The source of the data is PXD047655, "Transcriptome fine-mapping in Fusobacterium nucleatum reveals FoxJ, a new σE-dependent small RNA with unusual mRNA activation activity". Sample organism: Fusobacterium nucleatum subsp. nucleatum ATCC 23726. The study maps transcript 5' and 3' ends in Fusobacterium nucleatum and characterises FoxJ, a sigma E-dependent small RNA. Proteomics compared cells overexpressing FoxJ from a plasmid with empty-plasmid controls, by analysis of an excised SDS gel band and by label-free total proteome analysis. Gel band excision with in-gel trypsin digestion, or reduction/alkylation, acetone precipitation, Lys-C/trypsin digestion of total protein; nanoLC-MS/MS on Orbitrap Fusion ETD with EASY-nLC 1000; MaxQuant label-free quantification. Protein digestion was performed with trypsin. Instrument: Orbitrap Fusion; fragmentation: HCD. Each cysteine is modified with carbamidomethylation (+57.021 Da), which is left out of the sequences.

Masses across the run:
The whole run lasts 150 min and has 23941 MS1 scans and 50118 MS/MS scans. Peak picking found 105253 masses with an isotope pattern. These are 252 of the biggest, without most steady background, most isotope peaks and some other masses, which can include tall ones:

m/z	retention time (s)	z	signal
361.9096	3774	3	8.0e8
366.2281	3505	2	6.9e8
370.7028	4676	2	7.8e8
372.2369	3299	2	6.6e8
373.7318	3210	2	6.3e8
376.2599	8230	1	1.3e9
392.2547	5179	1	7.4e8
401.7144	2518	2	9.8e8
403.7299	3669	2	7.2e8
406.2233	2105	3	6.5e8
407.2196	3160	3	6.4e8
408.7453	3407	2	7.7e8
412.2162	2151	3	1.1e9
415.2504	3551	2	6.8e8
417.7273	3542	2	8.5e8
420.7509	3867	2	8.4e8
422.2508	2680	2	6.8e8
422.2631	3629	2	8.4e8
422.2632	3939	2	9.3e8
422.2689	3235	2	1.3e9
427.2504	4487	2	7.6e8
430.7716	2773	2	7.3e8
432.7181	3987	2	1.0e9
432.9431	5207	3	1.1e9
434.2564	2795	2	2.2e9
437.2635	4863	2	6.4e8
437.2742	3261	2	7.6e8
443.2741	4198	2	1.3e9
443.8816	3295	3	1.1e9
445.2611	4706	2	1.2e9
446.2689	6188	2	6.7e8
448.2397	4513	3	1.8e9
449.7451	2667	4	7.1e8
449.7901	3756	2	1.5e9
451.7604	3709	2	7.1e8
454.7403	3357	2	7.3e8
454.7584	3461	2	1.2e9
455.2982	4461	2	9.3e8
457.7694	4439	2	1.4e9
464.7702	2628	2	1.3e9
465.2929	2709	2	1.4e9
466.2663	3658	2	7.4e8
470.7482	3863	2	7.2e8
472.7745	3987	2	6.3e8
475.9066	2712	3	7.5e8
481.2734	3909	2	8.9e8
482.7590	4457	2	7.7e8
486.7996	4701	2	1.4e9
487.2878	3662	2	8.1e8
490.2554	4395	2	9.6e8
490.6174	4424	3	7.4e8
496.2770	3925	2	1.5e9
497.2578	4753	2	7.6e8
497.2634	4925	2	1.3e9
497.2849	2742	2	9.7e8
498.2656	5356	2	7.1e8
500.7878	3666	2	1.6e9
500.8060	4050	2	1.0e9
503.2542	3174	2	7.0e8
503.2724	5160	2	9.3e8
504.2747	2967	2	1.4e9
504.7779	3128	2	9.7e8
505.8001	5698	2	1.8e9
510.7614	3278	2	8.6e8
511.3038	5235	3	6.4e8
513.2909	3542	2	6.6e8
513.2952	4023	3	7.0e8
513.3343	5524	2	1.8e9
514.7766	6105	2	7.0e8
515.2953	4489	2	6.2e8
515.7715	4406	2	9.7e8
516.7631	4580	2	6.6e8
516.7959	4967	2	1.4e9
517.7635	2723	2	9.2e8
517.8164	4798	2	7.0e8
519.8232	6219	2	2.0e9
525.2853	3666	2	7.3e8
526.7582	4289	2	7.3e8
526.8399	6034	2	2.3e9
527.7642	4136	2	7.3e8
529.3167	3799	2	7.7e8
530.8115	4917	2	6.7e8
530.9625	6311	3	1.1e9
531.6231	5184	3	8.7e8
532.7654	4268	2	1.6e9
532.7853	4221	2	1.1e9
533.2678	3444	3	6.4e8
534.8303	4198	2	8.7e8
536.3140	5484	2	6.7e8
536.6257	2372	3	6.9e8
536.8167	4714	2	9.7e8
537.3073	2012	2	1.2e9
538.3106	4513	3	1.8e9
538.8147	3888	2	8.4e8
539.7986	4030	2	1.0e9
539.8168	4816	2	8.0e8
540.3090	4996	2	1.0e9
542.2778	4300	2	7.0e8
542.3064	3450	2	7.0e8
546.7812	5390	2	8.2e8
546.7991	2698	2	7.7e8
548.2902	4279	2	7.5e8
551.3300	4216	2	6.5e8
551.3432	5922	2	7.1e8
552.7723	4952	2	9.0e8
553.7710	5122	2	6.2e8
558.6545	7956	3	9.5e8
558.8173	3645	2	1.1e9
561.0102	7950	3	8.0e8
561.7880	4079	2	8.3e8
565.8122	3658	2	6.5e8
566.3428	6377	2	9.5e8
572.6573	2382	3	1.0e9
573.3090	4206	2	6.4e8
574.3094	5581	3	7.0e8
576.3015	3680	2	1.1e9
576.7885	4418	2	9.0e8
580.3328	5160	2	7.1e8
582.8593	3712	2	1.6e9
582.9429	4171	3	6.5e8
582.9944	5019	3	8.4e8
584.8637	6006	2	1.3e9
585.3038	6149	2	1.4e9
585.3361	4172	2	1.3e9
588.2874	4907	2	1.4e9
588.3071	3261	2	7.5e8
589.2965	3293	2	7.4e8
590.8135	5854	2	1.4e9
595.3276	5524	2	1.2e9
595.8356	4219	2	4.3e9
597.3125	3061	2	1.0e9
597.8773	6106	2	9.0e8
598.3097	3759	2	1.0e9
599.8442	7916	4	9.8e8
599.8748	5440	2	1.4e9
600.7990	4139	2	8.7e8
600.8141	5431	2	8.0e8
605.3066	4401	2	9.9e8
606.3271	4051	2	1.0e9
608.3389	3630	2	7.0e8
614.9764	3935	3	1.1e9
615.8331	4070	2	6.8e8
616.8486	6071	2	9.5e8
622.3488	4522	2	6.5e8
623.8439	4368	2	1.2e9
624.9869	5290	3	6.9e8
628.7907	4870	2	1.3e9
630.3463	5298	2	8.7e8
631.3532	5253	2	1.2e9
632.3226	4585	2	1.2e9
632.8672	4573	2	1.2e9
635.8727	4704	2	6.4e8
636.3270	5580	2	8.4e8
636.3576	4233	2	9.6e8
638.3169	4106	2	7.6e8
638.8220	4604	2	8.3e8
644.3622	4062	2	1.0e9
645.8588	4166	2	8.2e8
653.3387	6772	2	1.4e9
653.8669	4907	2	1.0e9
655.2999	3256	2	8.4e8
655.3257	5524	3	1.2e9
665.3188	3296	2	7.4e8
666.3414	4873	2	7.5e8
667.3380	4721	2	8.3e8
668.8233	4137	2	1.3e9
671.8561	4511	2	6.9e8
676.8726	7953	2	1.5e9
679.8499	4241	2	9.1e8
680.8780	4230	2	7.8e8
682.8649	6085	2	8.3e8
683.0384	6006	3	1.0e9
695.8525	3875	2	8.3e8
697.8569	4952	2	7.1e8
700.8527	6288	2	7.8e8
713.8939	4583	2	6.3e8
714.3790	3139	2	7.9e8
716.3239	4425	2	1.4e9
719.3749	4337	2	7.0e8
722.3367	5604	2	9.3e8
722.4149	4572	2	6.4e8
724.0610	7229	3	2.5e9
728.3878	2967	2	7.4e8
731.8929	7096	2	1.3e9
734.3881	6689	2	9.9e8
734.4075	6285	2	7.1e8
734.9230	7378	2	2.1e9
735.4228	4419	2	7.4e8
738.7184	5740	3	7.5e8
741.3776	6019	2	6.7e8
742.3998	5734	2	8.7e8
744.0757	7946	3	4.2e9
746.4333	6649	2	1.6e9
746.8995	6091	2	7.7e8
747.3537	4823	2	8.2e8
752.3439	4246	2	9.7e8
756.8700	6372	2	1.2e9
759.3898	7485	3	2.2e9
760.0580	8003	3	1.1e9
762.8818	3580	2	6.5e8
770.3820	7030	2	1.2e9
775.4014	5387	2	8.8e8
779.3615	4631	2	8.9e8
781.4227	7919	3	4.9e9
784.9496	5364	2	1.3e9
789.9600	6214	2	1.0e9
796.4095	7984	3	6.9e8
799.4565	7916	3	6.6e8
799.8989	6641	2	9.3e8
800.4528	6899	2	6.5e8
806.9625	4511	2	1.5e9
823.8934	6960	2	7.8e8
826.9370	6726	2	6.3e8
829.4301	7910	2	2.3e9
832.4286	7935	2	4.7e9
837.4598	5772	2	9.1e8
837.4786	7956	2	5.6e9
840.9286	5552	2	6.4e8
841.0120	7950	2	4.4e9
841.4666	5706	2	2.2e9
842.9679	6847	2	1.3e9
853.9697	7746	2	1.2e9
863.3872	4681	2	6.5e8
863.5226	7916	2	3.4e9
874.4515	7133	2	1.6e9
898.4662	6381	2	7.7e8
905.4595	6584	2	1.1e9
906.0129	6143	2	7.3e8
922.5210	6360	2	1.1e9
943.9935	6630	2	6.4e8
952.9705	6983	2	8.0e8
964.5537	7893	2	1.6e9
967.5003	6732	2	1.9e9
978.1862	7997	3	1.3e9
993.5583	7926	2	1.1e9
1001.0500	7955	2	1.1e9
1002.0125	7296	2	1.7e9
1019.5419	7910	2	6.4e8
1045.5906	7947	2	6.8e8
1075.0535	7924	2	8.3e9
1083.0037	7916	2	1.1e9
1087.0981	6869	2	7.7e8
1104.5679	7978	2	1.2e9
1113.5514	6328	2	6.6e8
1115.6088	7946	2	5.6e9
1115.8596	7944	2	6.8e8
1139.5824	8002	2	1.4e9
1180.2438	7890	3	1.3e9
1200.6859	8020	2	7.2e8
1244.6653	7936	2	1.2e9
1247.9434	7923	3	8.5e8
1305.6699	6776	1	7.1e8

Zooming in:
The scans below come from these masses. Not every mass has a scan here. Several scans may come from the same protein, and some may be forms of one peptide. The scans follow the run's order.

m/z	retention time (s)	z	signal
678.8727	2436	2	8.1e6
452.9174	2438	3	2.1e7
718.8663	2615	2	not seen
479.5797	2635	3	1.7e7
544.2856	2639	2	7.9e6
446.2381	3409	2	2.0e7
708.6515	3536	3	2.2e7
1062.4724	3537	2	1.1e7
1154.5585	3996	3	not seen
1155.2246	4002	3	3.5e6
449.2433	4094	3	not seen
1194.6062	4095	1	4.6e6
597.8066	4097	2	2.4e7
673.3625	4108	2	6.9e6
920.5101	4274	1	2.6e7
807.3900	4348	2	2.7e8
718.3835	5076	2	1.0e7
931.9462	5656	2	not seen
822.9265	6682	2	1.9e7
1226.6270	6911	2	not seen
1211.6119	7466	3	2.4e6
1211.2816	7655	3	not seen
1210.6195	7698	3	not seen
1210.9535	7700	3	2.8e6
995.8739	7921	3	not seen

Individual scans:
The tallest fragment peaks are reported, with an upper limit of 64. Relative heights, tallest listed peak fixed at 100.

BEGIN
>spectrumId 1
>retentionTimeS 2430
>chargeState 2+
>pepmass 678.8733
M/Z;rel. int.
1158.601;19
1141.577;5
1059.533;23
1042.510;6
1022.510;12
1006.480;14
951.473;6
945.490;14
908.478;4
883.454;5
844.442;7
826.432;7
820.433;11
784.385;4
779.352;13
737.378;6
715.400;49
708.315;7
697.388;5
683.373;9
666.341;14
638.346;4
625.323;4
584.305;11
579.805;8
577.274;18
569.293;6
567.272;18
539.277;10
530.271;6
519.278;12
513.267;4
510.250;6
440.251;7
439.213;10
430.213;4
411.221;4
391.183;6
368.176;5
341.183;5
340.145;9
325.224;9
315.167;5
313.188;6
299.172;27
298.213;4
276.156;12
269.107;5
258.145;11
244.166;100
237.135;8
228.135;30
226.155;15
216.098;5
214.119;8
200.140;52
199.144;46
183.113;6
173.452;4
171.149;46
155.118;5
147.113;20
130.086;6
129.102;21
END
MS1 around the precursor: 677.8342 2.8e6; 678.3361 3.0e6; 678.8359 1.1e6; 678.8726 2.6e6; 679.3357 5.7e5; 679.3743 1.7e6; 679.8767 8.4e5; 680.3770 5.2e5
Explained peaks: y6 715.400 | a2 171.149 | b2 199.144 | y9 1059.533 | y1-H2O 129.102 | y1 147.113 | y10 1158.601 | y8 945.490 | y4 519.278 | y2 276.156 | y2-H2O 258.145 | int. PVK 325.224 | y10++ 579.805 | y7 844.442 | int. PVKD 440.251 | y7-H2O 826.432 | y3 391.183 | int. VVN 313.188 | int. PVKDE 569.293 | y9++ 530.271 | y1-NH3 130.086 | y9-NH3 1042.510 | int. VNT 315.167 | y6-H2O 697.388 | y10-NH3 1141.577 | b3 298.213 | b6-NH3 625.323
Candidates, best first:
1. VVVNTEPVKDEK	99%

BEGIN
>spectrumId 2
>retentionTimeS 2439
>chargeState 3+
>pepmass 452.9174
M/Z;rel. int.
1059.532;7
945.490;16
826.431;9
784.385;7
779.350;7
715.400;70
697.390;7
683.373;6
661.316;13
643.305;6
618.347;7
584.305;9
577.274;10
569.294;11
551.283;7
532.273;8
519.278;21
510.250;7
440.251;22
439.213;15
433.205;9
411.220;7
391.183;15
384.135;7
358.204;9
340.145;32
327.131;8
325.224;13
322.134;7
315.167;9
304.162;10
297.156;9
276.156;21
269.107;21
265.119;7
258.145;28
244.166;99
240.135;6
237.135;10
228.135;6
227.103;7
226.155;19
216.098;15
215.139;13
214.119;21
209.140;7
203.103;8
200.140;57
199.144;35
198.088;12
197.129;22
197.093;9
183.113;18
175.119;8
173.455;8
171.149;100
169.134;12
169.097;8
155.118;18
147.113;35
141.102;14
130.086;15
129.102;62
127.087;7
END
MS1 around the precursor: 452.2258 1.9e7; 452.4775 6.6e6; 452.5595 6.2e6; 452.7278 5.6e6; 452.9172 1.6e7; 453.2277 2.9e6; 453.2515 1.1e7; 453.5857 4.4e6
The same neutral mass as scan 1, in a different charge state and at about the same time. Recurring here: scan 1's b2, y1, y2, y3, y4, y6, y8 and y9.
Explained peaks: a2 171.149 | y6 715.400 | y1-H2O 129.102 | y1 147.113 | b2 199.144 | y2-H2O 258.145 | int. PVKD 440.251 | y2 276.156 | y4 519.278 | y8 945.490 | y1-NH3 130.086 | y3 391.183 | int. PVK 325.224 | int. PVKDE 569.294 | int. VNT 315.167 | y7-H2O 826.431 | int. VNT-H2O 297.156 | y6++ 358.204 | y9 1059.532 | y6-H2O 697.390 | y5 618.347
Candidates, best first:
1. VVVNTEPVKDEK	99%

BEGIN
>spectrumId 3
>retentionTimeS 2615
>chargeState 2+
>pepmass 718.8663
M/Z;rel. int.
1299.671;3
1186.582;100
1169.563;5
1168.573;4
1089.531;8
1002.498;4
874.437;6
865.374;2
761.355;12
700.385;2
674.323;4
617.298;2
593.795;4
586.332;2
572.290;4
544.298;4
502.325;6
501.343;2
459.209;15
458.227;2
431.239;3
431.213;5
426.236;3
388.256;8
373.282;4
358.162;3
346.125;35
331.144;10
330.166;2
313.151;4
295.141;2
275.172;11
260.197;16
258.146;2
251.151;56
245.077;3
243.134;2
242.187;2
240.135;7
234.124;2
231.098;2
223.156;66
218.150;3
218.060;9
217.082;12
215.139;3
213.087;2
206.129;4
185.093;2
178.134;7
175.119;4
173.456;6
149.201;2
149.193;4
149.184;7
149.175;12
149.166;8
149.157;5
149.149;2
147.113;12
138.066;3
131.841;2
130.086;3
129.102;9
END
Explained peaks: y11 1186.582 | a2 223.156 | b2 251.151 | y7 761.355 | y10 1089.531 | int. LSG-H2O 240.135 | y8 874.437 | y11-NH3 1169.563 | y6 674.323 | y1 175.119 | int. PSQ 313.151 | y11-H2O 1168.573 | y11++ 593.795 | y9 1002.498 | y3 431.239 | int. LPSQ 426.236 | y12 1299.671 | int. PSQ-H2O 295.141 | int. PS 185.093 | y5 617.298 | int. LSG 258.146
Candidates, best first:
1. HLPSQLSGGEQQR	99%

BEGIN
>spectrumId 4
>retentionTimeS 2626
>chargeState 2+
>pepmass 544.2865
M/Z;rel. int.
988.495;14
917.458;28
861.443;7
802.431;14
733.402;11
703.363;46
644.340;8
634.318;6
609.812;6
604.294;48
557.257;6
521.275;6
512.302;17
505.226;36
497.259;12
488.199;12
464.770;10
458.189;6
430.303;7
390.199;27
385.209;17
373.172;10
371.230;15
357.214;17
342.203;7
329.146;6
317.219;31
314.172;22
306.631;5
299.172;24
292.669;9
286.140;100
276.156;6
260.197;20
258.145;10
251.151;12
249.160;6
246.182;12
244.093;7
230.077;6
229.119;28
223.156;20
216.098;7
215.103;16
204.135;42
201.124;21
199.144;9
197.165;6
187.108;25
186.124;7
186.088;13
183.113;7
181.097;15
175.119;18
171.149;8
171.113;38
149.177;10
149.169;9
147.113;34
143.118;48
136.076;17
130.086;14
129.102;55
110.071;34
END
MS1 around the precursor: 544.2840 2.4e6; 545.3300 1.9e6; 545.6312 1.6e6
Explained peaks: b3 286.140 | y1-H2O 129.102 | y5 604.294 | a2 143.118 | y6 703.363 | b2 171.113 | y4 505.226 | y1 147.113 | y8 917.458 | y3 390.199 | int. DV-CO 187.108 | int. DVV 314.172 | a4 357.214 | b4 385.209 | int. DV 215.103 | y1-NH3 130.086 | y7 802.431 | y9 988.495 | y4-NH3 488.199 | a3 258.145 | y3-NH3 373.172 | int. VV 199.144 | int. VV-CO 171.149 | int. NE 244.093 | int. NE-CO 216.098 | int. VDNE 458.189 | int. VDN 329.146 | y2 276.156 | int. DN 230.077
Candidates, best first:
1. VADVVVDNEK	99%

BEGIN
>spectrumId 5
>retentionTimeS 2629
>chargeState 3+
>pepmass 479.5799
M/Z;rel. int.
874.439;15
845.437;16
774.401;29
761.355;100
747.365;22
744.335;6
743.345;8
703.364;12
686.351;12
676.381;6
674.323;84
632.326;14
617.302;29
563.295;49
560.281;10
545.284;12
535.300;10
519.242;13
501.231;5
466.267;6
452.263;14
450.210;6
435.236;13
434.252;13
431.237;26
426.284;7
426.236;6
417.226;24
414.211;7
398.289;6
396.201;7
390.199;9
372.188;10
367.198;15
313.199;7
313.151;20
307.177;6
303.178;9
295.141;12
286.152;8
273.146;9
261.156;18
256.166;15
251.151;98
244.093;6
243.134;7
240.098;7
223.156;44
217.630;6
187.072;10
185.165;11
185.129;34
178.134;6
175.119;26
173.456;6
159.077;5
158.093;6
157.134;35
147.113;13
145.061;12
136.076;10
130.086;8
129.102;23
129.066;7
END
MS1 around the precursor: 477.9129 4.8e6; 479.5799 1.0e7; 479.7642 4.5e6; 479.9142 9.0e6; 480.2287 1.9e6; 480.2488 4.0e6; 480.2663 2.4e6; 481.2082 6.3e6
The same neutral mass as scan 3, in a different charge state and at about the same time. Recurring here: scan 3's b2, y1, y3, y5, y6, y7 and y8.
Explained peaks: y7 761.355 | b2 251.151 | y6 674.323 | b5 563.295 | a2 223.156 | y5 617.302 | y3 431.237 | y1 175.119 | b4-H2O 417.226 | int. PSQ 313.151 | y8 874.439 | b4 435.236 | int. PSQ-H2O 295.141 | b5-H2O 545.284 | int. SG 145.061 | int. GE 187.072 | a5 535.300 | y4 560.281 | b5-H2O++ 273.146 | y2 303.178 | y2-NH3 286.152 | y7-H2O 743.345 | y3-NH3 414.211 | y11+++ 396.201 | int. GGE 244.093 | b6 676.381 | y7-NH3 744.335 | int. LPSQ 426.236 | y1-NH3 158.093 | int. GE-CO 159.077
Candidates, best first:
1. HLPSQLSGGEQQR	99%

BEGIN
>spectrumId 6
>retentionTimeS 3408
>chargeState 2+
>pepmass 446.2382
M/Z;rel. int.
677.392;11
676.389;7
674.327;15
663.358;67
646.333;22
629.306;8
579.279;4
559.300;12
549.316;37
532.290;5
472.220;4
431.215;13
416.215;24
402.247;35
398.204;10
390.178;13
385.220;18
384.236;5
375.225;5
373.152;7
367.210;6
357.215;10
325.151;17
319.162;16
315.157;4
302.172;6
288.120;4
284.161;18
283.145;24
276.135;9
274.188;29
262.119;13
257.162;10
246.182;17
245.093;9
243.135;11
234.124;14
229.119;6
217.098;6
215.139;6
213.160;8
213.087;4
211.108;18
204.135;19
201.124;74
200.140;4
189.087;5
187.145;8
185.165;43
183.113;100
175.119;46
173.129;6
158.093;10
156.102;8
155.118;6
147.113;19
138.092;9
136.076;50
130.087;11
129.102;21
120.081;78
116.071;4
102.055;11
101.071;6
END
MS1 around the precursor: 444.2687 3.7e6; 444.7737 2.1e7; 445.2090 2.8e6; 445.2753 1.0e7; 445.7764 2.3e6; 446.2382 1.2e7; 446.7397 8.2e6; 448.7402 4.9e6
Explained peaks: imm(F) 120.081 | a2 201.124 | y5 663.358 | y1 175.119 | y4 549.316 | y3 402.247 | y2 274.188 | y5-NH3 646.333 | b2-H2O 211.108 | y3-NH3 385.220 | b3-H2O 325.151 | int. NF-CO 234.124 | int. NFQ 390.178 | int. NF 262.119 | a1 102.055 | y1-NH3 158.093 | y2-NH3 257.162 | int. FQ 276.135 | imm(Q) 101.071 | b2 229.119 | y3-H2O 384.236 | y4-NH3 532.290 | b4-H2O 472.220
Candidates, best first:
1. EVNFQVR	99%

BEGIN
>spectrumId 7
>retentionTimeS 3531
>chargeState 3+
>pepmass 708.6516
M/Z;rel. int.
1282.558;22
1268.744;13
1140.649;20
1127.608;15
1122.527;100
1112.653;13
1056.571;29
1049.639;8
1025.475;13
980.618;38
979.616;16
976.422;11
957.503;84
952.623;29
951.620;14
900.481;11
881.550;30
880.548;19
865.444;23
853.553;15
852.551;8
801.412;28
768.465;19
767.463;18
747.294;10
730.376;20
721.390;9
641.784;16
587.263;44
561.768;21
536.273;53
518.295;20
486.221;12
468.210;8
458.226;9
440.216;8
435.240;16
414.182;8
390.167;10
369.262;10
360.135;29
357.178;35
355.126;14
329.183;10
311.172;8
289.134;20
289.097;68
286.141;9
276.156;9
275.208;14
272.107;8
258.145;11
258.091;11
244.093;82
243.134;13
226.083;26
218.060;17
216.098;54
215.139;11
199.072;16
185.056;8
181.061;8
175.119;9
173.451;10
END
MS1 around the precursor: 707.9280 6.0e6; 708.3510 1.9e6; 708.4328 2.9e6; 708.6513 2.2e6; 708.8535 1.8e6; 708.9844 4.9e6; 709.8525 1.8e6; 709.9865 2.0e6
Explained peaks: y10 1122.527 | b2 244.093 | a2 216.098 | y4 536.273 | int. PCGSGK 587.263 | b3 357.178 | b2-H2O 226.083 | y8 865.444 | y11 1282.558 | y10++ 561.768 | y11++ 641.784 | y9 1025.475 | b4 486.221 | y2-H2O 258.145 | a3 329.183 | int. PYE 390.167 | int. DGL 286.141 | y2 276.156 | y6 721.390 | a4 458.226 | b4-H2O 468.210
Candidates, best first:
1. NEIEADGLCPCGSGKPYEK	99%
Apparently also in the isolation window: VIRPAMVIVCKK/2 at m/z 707.43, with y2 275.208 | b3 369.262 | y3 435.240 | b7 767.463 | b8 880.548 | b9 979.616

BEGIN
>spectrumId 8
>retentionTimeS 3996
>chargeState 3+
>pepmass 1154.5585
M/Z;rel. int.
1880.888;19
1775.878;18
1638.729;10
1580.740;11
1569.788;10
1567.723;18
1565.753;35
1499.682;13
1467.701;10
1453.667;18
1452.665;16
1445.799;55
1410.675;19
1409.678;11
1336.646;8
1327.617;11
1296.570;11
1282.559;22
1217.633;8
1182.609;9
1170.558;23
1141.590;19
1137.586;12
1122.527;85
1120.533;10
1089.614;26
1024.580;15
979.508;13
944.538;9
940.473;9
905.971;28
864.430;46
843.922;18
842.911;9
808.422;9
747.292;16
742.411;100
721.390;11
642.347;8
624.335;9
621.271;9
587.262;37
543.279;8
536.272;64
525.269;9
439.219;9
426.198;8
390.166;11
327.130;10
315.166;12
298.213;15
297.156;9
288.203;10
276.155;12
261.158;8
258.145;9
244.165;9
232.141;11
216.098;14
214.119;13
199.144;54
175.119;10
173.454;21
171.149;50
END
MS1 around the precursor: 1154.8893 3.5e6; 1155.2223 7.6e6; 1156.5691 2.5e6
Compared with scan 7, the neutral mass is about 1337.72 Da heavier. Shared peaks include that scan's y2, y4, y6, y10 and y11.
Explained peaks: y10 1122.527 | y4 536.272 | b2 199.144 | a2 171.149 | int. PCGSGK 587.262 | y11 1282.559 | y25++ 1410.675 | y13 M+1 1453.667 | y13 1452.665 | b3 298.213 | int. VNT 315.166 | y2 276.155 | b24++ 1327.617 | y6 721.390 | int. PYE 390.166 | y15 1638.729 | y7 808.422 | b6-H2O 624.335 | y3 439.219 | int. VNT-H2O 297.156 | y2-H2O 258.145 | b6 642.347
Candidates, best first:
1. VVVNTEPVKDEKNEIEADGLCPCGSGKPYEK	90%

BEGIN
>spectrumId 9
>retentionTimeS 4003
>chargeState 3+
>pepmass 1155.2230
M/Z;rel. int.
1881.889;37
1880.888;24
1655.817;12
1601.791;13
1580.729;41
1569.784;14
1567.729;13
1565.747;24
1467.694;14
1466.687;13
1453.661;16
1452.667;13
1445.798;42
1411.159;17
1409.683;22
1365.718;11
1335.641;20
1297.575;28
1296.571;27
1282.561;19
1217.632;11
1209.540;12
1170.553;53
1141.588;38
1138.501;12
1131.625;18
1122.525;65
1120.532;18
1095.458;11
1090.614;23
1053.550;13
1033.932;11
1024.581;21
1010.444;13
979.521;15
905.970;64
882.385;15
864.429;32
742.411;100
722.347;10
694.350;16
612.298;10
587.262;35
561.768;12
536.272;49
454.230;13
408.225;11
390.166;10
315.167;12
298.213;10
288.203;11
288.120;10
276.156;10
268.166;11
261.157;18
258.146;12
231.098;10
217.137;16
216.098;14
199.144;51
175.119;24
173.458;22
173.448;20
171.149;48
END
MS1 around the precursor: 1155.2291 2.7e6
Explained peaks: y10 1122.525 | b2 199.144 | y4 536.272 | a2 171.149 | int. PCGSGK 587.262 | y11 1282.561 | y25++ 1411.159 | y13 M+1 1453.661 | y13 1452.667 | y26-H2O++ 1466.687 | int. VNT 315.167 | y10++ 561.768 | y2-H2O 258.146 | y2 276.156 | b3 298.213 | int. PYE 390.166
Candidates, best first:
1. VVVNTEPVKDEKN(deam)EIEADGLCPCGSGKPYEK with an M+1 precursor	80%
2. VVVN(deam)TEPVKDEKNEIEADGLCPCGSGKPYEK with an M+1 precursor	5%
3. VVVNTEPVKDEKNEIEADGLCPCGSGKPYEK with an M+2 precursor	5%
Either deamidation, or the instrument picked a heavier isotope.

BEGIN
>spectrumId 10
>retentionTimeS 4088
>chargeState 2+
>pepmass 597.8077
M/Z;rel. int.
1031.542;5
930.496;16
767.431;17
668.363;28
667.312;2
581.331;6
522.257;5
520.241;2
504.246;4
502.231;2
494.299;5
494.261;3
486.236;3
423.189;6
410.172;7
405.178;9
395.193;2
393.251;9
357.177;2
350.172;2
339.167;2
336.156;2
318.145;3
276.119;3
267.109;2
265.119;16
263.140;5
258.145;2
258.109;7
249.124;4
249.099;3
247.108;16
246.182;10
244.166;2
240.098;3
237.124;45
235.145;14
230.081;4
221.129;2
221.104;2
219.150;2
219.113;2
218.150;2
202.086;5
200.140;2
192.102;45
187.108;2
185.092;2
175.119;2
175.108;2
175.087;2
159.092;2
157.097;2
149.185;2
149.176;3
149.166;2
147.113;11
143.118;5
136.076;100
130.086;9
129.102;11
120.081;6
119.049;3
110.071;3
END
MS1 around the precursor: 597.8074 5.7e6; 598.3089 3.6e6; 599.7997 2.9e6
Explained peaks: imm(Y) 136.076 | a2 237.124 | y6 668.363 | y7 767.431 | b2-H2O 247.108 | b2 265.119 | y8 930.496 | int. YV-CO 235.145 | y1 147.113 | y1-H2O 129.102 | y2 246.182 | y1-NH3 130.086 | y3 393.251 | int. SST-H2O 258.109 | b3-H2O 410.172 | imm(F) 120.081 | y5 581.331 | int. SSTF 423.189 | y4 494.299 | y9 1031.542 | int. YV 263.140 | int. TF 249.124 | int. STF-H2O 318.145 | int. SST 276.119 | int. YVS 350.172 | int. STF 336.156 | int. VS 187.108 | int. TF-CO 221.129
Candidates, best first:
1. YTYVSSTFVK	99%

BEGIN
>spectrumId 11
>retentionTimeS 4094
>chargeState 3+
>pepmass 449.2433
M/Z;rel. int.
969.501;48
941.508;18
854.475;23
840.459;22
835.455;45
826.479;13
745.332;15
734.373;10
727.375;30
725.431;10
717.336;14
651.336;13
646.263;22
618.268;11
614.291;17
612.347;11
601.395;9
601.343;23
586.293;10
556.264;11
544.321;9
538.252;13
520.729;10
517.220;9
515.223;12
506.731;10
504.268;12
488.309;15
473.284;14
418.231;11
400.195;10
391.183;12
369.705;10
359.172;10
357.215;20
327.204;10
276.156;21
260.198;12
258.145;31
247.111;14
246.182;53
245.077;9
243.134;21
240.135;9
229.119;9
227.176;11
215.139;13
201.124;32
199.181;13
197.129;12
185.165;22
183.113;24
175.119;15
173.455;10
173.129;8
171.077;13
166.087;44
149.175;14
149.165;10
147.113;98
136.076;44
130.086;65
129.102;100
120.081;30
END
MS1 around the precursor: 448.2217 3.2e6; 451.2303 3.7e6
Explained peaks: y1-H2O 129.102 | y1 147.113 | y1-NH3 130.086 | y2 246.182 | b5 646.263 | y3-H2O 357.215 | b6 745.332 | y4 488.309 | a6 717.336 | int. DNRE 515.223 | a5 618.268 | int. NRE 400.195 | y5 601.395 | b4 517.220
Candidates, best first:
1. MDNREVLLEVK	99%

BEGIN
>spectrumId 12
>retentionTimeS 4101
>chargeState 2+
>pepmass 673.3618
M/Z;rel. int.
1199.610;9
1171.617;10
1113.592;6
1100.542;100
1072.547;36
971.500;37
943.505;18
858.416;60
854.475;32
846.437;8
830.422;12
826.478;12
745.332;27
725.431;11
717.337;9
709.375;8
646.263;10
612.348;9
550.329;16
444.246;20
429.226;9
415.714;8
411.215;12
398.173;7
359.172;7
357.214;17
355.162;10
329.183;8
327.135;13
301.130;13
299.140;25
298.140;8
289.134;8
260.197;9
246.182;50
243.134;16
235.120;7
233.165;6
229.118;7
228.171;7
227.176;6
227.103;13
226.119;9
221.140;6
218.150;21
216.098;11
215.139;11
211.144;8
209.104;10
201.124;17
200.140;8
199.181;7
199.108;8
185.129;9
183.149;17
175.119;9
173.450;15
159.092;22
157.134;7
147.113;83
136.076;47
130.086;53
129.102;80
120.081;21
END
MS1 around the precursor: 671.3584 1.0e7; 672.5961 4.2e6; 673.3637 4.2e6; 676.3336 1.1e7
Same neutral mass as scan 11, in a different charge state and at about the same time. Shared peaks include scan 11's b5, b6, y1 and y2.
Explained peaks: b9 1100.542 | y1 147.113 | y1-H2O 129.102 | b7 858.416 | y1-NH3 130.086 | y2 246.182 | b8 971.500 | a9 1072.547 | b6 745.332 | a8 943.505 | y3-H2O 357.214 | y9++ 550.329 | a7 830.422 | b5 646.263 | a10 1171.617 | b10 1199.610 | a6 717.337 | y2-H2O 228.171
Candidates, best first:
1. MDNREVLLEVK	99%

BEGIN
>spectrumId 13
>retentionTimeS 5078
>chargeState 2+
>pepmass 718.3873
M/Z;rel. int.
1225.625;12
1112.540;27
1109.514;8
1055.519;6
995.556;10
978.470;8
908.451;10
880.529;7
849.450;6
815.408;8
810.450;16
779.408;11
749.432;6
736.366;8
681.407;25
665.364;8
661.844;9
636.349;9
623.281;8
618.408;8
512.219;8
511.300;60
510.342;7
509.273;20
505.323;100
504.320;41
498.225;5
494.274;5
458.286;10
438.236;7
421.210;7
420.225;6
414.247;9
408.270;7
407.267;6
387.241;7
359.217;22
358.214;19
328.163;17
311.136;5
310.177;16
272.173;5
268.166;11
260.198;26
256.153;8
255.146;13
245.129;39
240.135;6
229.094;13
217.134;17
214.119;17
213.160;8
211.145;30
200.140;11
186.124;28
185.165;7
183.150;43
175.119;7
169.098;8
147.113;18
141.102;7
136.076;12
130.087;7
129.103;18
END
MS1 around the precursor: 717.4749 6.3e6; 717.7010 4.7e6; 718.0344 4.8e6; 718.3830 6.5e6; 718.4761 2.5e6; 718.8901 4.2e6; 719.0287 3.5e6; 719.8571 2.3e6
Explained peaks: a2 183.150 | b2 211.145 | y10 1112.540 | y4 509.273 | y1-H2O 129.103 | y1 147.113 | y2 310.177 | y11 1225.625 | imm(Y) 136.076 | int. PLG 268.166 | y7 779.408 | y8 908.451 | y12++ 661.844 | y6 665.364 | y1-NH3 130.087 | y3-NH3 421.210 | y3 438.236 | y9 1055.519 | y3-H2O 420.225
Candidates, best first:
1. LPLGFENGVAQYK	90%
Apparently also in the isolation window: NVNIDGVDVHILK/2 at m/z 718.40, with b2 214.119 | y2 260.198 | b3 328.163 | y4 510.342 | y8 880.529 | y9 995.556

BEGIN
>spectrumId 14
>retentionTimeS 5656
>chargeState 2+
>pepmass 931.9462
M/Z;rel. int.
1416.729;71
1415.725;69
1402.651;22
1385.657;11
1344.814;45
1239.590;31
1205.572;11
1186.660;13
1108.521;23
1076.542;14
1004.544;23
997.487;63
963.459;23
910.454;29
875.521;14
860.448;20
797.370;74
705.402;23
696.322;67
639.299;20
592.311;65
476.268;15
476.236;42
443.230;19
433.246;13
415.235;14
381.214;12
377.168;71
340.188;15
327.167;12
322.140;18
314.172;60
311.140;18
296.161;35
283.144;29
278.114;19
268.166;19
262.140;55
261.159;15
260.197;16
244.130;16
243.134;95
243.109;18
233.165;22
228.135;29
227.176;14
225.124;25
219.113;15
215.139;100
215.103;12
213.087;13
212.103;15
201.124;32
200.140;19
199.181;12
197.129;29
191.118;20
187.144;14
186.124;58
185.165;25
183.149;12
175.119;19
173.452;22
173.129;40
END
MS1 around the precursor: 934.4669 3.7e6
Explained peaks: a2 215.139 | b2 243.134 | y7 797.370 | y3 377.168 | y6 696.322 | y9 997.487 | b3 314.172 | y2 262.140 | y4 476.236 | int. SL-CO 173.129 | b3-H2O 296.161 | int. SL 201.124 | y11 1239.590 | int. FY-CO 283.144 | y8 910.454 | b2-H2O 225.124 | y10-NH3 1108.521 | y12 1402.651 | y5 639.299 | int. AF-CO 191.118 | b4-H2O 443.230 | int. YN 278.114 | int. TGY 322.140 | int. FY 311.140 | int. NQ 243.109 | y2-H2O 244.130 | int. AF 219.113 | int. VD 215.103
Candidates, best first:
1. ELAFYNQSLTGYVDDK	99%
Apparently also in the isolation window: FLGKPLELGVSEDMIGR/2 at m/z 931.00, with y1 175.119 | b2 261.159 | y4 476.268 | y9 963.459 | y10 1076.542 | y13 1415.725

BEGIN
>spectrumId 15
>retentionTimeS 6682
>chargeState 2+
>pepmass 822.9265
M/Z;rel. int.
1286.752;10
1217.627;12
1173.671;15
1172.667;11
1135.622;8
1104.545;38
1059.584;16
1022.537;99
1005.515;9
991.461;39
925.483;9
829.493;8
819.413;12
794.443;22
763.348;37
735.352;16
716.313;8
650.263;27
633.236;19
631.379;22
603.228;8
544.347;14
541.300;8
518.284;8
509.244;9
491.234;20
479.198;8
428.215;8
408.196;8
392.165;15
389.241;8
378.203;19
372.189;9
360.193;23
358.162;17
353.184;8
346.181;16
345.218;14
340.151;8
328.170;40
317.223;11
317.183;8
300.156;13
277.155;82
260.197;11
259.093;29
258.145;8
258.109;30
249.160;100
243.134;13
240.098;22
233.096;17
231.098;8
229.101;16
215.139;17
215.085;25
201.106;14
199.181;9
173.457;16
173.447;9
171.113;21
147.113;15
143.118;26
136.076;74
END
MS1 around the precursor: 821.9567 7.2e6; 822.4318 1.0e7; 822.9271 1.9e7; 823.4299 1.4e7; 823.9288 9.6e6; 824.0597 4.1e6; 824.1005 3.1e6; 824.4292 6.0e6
Explained peaks: y9 991.461 | y10 1104.545 | a2 143.118 | b2 171.113 | y1 147.113 | b3 300.156 | y11 1217.627 | y7 819.413 | b4 428.215 | b5 541.300 | y3 389.241 | y2-H2O 258.145 | y4 518.284
Candidates, best first:
1. GIEQILGDATEEIEK	90%
Apparently also in the isolation window: YLMTLPMYSGNILK/2 at m/z 822.43, with y2 260.197 | b2 277.155 | b3 408.196 | b4 509.244 | y5 544.347 | y6 631.379 | y7 794.443 | y8 925.483 | y9 1022.537 | y10 1135.622

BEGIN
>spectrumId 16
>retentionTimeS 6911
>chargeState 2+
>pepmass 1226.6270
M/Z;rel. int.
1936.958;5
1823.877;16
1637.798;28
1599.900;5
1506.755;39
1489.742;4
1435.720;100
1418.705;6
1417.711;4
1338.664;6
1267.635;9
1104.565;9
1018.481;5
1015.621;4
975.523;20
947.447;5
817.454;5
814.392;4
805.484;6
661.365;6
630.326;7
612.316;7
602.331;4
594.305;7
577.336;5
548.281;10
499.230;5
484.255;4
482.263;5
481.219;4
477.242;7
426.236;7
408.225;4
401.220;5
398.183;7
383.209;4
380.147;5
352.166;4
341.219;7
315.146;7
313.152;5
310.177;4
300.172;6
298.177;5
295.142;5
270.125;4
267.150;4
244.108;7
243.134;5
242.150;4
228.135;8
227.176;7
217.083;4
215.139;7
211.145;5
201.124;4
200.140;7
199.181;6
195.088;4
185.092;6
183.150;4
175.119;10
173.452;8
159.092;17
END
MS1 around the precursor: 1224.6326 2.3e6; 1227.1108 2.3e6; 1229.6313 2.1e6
Explained peaks: none
Candidates, best first: no reliable match
Several fragments fit a peptide of similar m/z: WGATTLWMAPAYEGTGVIAGSASR/2 at m/z 1227.10, with y1 175.119 | b2 244.108 | b3 315.146 | y5 477.242 | y6 548.281 | b6 630.326 | y7 661.365 | y9 817.454 | b8 947.447 | y11 975.523 | b9 1018.481 | y12 1104.565 | y13 1267.635 | y14 1338.664 | y15 1435.720 | y16 1506.755 | y17 1637.798 | y18 1823.877 | y19 1936.958

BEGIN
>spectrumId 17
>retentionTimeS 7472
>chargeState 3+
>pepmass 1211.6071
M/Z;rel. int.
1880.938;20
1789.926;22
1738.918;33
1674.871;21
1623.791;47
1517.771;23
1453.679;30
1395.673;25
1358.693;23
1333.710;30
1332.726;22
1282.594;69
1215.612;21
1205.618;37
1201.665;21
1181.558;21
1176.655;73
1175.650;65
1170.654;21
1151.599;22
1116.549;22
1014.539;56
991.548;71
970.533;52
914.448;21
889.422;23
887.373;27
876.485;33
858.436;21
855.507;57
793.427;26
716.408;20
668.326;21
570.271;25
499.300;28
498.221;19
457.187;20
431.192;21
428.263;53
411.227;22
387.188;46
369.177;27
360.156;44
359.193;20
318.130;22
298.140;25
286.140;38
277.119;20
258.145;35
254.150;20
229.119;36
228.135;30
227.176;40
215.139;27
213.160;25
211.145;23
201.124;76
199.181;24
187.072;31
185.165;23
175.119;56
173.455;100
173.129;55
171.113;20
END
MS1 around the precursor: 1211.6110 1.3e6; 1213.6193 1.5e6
Explained peaks: b2 201.124 | y8 855.507 | y1 175.119 | a2 173.129 | y4 428.263 | y9 970.533 | b4 387.188 | int. PFD 360.156 | int. GEV 286.140 | b3 258.145 | y12 1333.710 | b4-H2O 369.177 | int. PCGAAL 570.271 | y11 1170.654 | int. PFDA 431.192 | int. PGV 254.150 | a4 359.193 | int. PCGAA 457.187
Candidates, best first:
1. SIGEVPFDAPCGAALLLM(ox)NNNVYSIN(deam)GEIKPGVR	90%

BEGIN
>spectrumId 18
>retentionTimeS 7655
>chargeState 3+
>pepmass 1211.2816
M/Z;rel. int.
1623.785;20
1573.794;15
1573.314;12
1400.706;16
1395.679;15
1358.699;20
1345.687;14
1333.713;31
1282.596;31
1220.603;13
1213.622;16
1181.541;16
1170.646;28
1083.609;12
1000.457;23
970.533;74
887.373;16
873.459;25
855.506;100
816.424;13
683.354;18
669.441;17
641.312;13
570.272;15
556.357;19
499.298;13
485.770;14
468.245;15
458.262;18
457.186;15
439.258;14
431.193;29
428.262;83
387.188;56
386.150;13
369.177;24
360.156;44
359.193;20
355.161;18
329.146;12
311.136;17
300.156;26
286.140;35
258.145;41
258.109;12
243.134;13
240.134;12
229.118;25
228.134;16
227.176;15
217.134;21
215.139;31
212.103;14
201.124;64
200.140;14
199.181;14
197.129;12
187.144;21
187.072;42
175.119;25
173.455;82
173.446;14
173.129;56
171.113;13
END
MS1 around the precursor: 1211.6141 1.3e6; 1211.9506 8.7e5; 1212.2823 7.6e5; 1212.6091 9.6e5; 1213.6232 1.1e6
Relative to scan 17, this peptide measures about 0.98 Da lighter. Shared peaks include that scan's b2, b3, b4, y1, y4 and y8.
Explained peaks: y8 855.506 | y4 428.262 | b2 201.124 | b4 387.188 | a2 173.129 | int. PFD 360.156 | b3 258.145 | int. GEV 286.140 | int. PFDA 431.193 | int. IGE 300.156 | y1 175.119 | b4-H2O 369.177 | a4 359.193 | y25++ 1358.699 | y5 556.357 | y6 669.441 | int. PCGAAL 570.272 | int. PCGAA 457.186 | y29++ 1573.794 | b5-H2O 468.245 | int. APCG 386.150 | b3-H2O 240.134
Candidates, best first:
1. SIGEVPFDAPCGAALLLM(ox)NNNVYSINGEIKPGVR	90%

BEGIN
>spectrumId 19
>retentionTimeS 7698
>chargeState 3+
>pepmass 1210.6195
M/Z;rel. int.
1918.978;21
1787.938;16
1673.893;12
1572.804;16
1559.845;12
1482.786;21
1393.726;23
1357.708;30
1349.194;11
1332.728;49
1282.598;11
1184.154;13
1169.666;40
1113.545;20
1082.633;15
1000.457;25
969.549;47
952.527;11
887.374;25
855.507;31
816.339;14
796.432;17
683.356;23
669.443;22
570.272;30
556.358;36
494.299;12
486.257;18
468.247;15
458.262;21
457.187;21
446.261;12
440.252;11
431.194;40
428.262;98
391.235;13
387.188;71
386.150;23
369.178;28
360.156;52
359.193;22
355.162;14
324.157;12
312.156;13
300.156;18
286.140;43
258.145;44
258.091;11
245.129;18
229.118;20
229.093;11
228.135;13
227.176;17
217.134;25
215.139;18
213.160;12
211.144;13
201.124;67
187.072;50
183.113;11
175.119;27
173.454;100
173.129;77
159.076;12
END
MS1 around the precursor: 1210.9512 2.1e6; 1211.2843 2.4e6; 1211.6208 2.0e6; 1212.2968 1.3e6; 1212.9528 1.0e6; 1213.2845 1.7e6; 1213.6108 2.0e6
Explained peaks: y4 428.262 | a2 173.129 | b4 387.188 | b2 201.124 | int. PFD 360.156 | int. GE 187.072 | y12 1332.728 | y9 969.549 | b3 258.145 | int. GEV 286.140 | y11 1169.666 | int. PFDA 431.194 | y5 556.358 | y8 855.507 | y25++ 1357.708 | int. PCGAAL 570.272 | b4-H2O 369.178 | y1 175.119 | int. PF-CO 217.134 | int. APCG 386.150 | y6 669.443 | a4 359.193 | a5 458.262 | int. PCGAA 457.187 | y17 1918.978 | int. EV 229.118 | int. PF 245.129 | int. IGE 300.156 | b5 486.257 | int. LL 227.176 | y16 1787.938 | y29++ 1572.804 | y10 1082.633 | b5-H2O 468.247 | y7-NH3++ 391.235 | int. NI 228.135 | int. GE-CO 159.076 | y15 1673.893 | y14 1559.845 | y9-NH3 952.527 | b2-H2O 183.113 | int. NN 229.093 | y25-NH3++ 1349.194 | int. PC 258.091
Candidates, best first:
1. SIGEVPFDAPCGAALLLMNNNIYSINGEIKPGVR	99%

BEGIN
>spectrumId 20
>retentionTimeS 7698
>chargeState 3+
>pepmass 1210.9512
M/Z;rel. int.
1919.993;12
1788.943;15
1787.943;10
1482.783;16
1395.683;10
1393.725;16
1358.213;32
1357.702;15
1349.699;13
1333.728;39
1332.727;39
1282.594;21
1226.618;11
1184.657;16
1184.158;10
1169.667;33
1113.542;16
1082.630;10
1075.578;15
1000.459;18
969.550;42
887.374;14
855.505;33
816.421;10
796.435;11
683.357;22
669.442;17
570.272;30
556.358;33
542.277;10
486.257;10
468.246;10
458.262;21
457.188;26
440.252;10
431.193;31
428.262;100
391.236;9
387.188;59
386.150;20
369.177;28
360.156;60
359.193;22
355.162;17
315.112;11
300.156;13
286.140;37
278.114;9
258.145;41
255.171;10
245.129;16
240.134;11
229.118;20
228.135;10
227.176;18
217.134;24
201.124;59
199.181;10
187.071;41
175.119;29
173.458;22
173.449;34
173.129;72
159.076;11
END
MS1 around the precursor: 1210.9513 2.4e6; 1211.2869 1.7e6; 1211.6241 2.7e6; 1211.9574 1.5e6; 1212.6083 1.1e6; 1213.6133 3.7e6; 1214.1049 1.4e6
Explained peaks: y4 428.262 | a2 173.129 | int. PFD 360.156 | b4 387.188 | b2 201.124 | y9 969.550 | b3 258.145 | int. GE 187.071 | y12 M+1 1333.728 | y12 1332.727 | int. GEV 286.140 | y11 1169.667 | y8 855.505 | y5 556.358 | y25++ 1358.213 | int. PFDA 431.193 | int. PCGAAL 570.272 | y1 175.119 | b4-H2O 369.177 | int. PCGAA 457.188 | int. PF-CO 217.134 | a4 359.193 | a5 458.262 | int. APCG 386.150 | int. EV 229.118 | int. LL 227.176 | y6 669.442 | y26++ 1393.725 | int. PF 245.129 | y16 1788.943 | int. IGE 300.156 | y25-NH3++ 1349.699 | int. GE-CO 159.076 | b3-H2O 240.134 | int. PCG 315.112 | y10 1082.630 | int. NI 228.135 | b5 486.257 | b5-H2O 468.246 | int. LL-CO 199.181 | y7-NH3++ 391.236
Candidates, best first:
1. SIGEVPFDAPCGAALLLMNN(deam)NIYSINGEIKPGVR	35%
2. SIGEVPFDAPCGAALLLMN(deam)NNIYSINGEIKPGVR	30%
3. SIGEVPFDAPCGAALLLMNNN(deam)IYSINGEIKPGVR	25%
Localization is not certain.

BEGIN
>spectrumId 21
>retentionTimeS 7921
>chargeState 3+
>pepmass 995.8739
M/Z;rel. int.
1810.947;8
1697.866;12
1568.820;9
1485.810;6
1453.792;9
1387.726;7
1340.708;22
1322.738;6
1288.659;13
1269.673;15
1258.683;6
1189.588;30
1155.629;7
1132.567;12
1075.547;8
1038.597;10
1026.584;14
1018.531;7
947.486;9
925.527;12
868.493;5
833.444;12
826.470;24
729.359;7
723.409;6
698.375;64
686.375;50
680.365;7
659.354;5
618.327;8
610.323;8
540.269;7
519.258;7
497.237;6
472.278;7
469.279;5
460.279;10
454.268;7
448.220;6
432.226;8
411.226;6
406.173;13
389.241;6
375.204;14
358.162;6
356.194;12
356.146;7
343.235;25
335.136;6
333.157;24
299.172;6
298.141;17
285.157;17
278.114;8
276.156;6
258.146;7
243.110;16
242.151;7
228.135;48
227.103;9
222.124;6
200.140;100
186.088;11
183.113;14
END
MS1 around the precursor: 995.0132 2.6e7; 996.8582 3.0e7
Explained peaks: a2 200.140 | y6 686.375 | b2 228.135 | y12 1189.588 | int. ANF 333.157 | int. PEA 298.141 | b3 285.157 | int. GAN 243.110 | y13 1288.659 | y11 1132.567 | y7 833.444 | int. QG 186.088 | y4 460.279 | b11 1038.597 | y8 947.486 | int. PE 227.103 | y10 1075.547 | int. NY 278.114 | b7-NH3 610.323 | y9 1018.531 | int. PEALE 540.269 | y14 1387.726 | int. LQ 242.151 | y2-H2O 258.146 | b6-NH3 497.237 | b8-NH3 723.409 | y2 276.156 | int. GNY 335.136 | int. IGNY 448.220 | y3 389.241 | b14 1322.738 | b15 1485.810 | int. PEAL 411.226 | int. LQG 299.172 | b9 868.493
Candidates, best first:
1. NIGTAGLLQGIIGNYIVVGGGANFPEALEK	99%

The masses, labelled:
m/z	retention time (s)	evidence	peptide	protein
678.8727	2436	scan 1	VVVNTEPVKDEK	secA
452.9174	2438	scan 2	VVVNTEPVKDEK	secA
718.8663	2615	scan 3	HLPSQLSGGEQQR	macB
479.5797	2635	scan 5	HLPSQLSGGEQQR	macB
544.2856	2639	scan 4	VADVVVDNEK	Cyclically-permuted mutarotase family protein (D5RBC4)
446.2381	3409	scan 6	EVNFQVR	macB
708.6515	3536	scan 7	NEIEADGLCPCGSGKPYEK	secA
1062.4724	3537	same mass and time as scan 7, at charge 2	NEIEADGLCPCGSGKPYEK	secA
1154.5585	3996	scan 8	VVVNTEPVKDEKNEIEADGLCPCGSGKPYEK	secA
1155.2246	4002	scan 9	VVVNTEPVKDEKN(deam)EIEADGLCPCGSGKPYEK with an M+1 precursor (uncertain)	secA
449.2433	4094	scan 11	MDNREVLLEVK	macB
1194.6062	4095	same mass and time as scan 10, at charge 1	YTYVSSTFVK	coaD
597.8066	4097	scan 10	YTYVSSTFVK	coaD
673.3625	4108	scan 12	MDNREVLLEVK	macB
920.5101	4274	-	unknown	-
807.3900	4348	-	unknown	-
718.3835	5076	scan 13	LPLGFENGVAQYK	Cyclically-permuted mutarotase family protein (D5RBC4)
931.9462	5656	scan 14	ELAFYNQSLTGYVDDK	coaD
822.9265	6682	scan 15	GIEQILGDATEEIEK	trmR
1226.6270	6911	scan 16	unknown	-
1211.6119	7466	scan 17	SIGEVPFDAPCGAALLLM(ox)NNNVYSIN(deam)GEIKPGVR	a variant or close relative of Cyclically-permuted mutarotase family protein (D5RBC4)
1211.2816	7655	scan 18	SIGEVPFDAPCGAALLLM(ox)NNNVYSINGEIKPGVR	a variant or close relative of Cyclically-permuted mutarotase family protein (D5RBC4)
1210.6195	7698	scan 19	SIGEVPFDAPCGAALLLMNNNIYSINGEIKPGVR	Cyclically-permuted mutarotase family protein (D5RBC4)
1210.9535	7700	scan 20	SIGEVPFDAPCGAALLLMNN(deam)NIYSINGEIKPGVR (site uncertain)	Cyclically-permuted mutarotase family protein (D5RBC4)
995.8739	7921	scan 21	NIGTAGLLQGIIGNYIVVGGGANFPEALEK	Cyclically-permuted mutarotase family protein (D5RBC4)

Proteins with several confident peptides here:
- Scans 1, 2, 7, 8 and 9: 3 peptides of Protein translocase subunit SecA (secA, Q8RI93). These scans cover residues 835-865 of its 869 residues.
- Scans 3, 5, 6, 11 and 12: 3 peptides of ABC transporter, ATP-binding protein (macB, D5RCB2). These scans cover residues 1-11, 25-31 and 136-148 of its 224 residues.
- Scans 4, 13, 17, 18, 19, 20 and 21: 5 peptides of Cyclically-permuted mutarotase family protein (HMPREF0397_0509, D5RBC4) or of its close relatives.
- Scans 10 and 14: 2 peptides of Phosphopantetheine adenylyltransferase (coaD, Q8RGX1). These scans cover residues 124-149 of its 163 residues.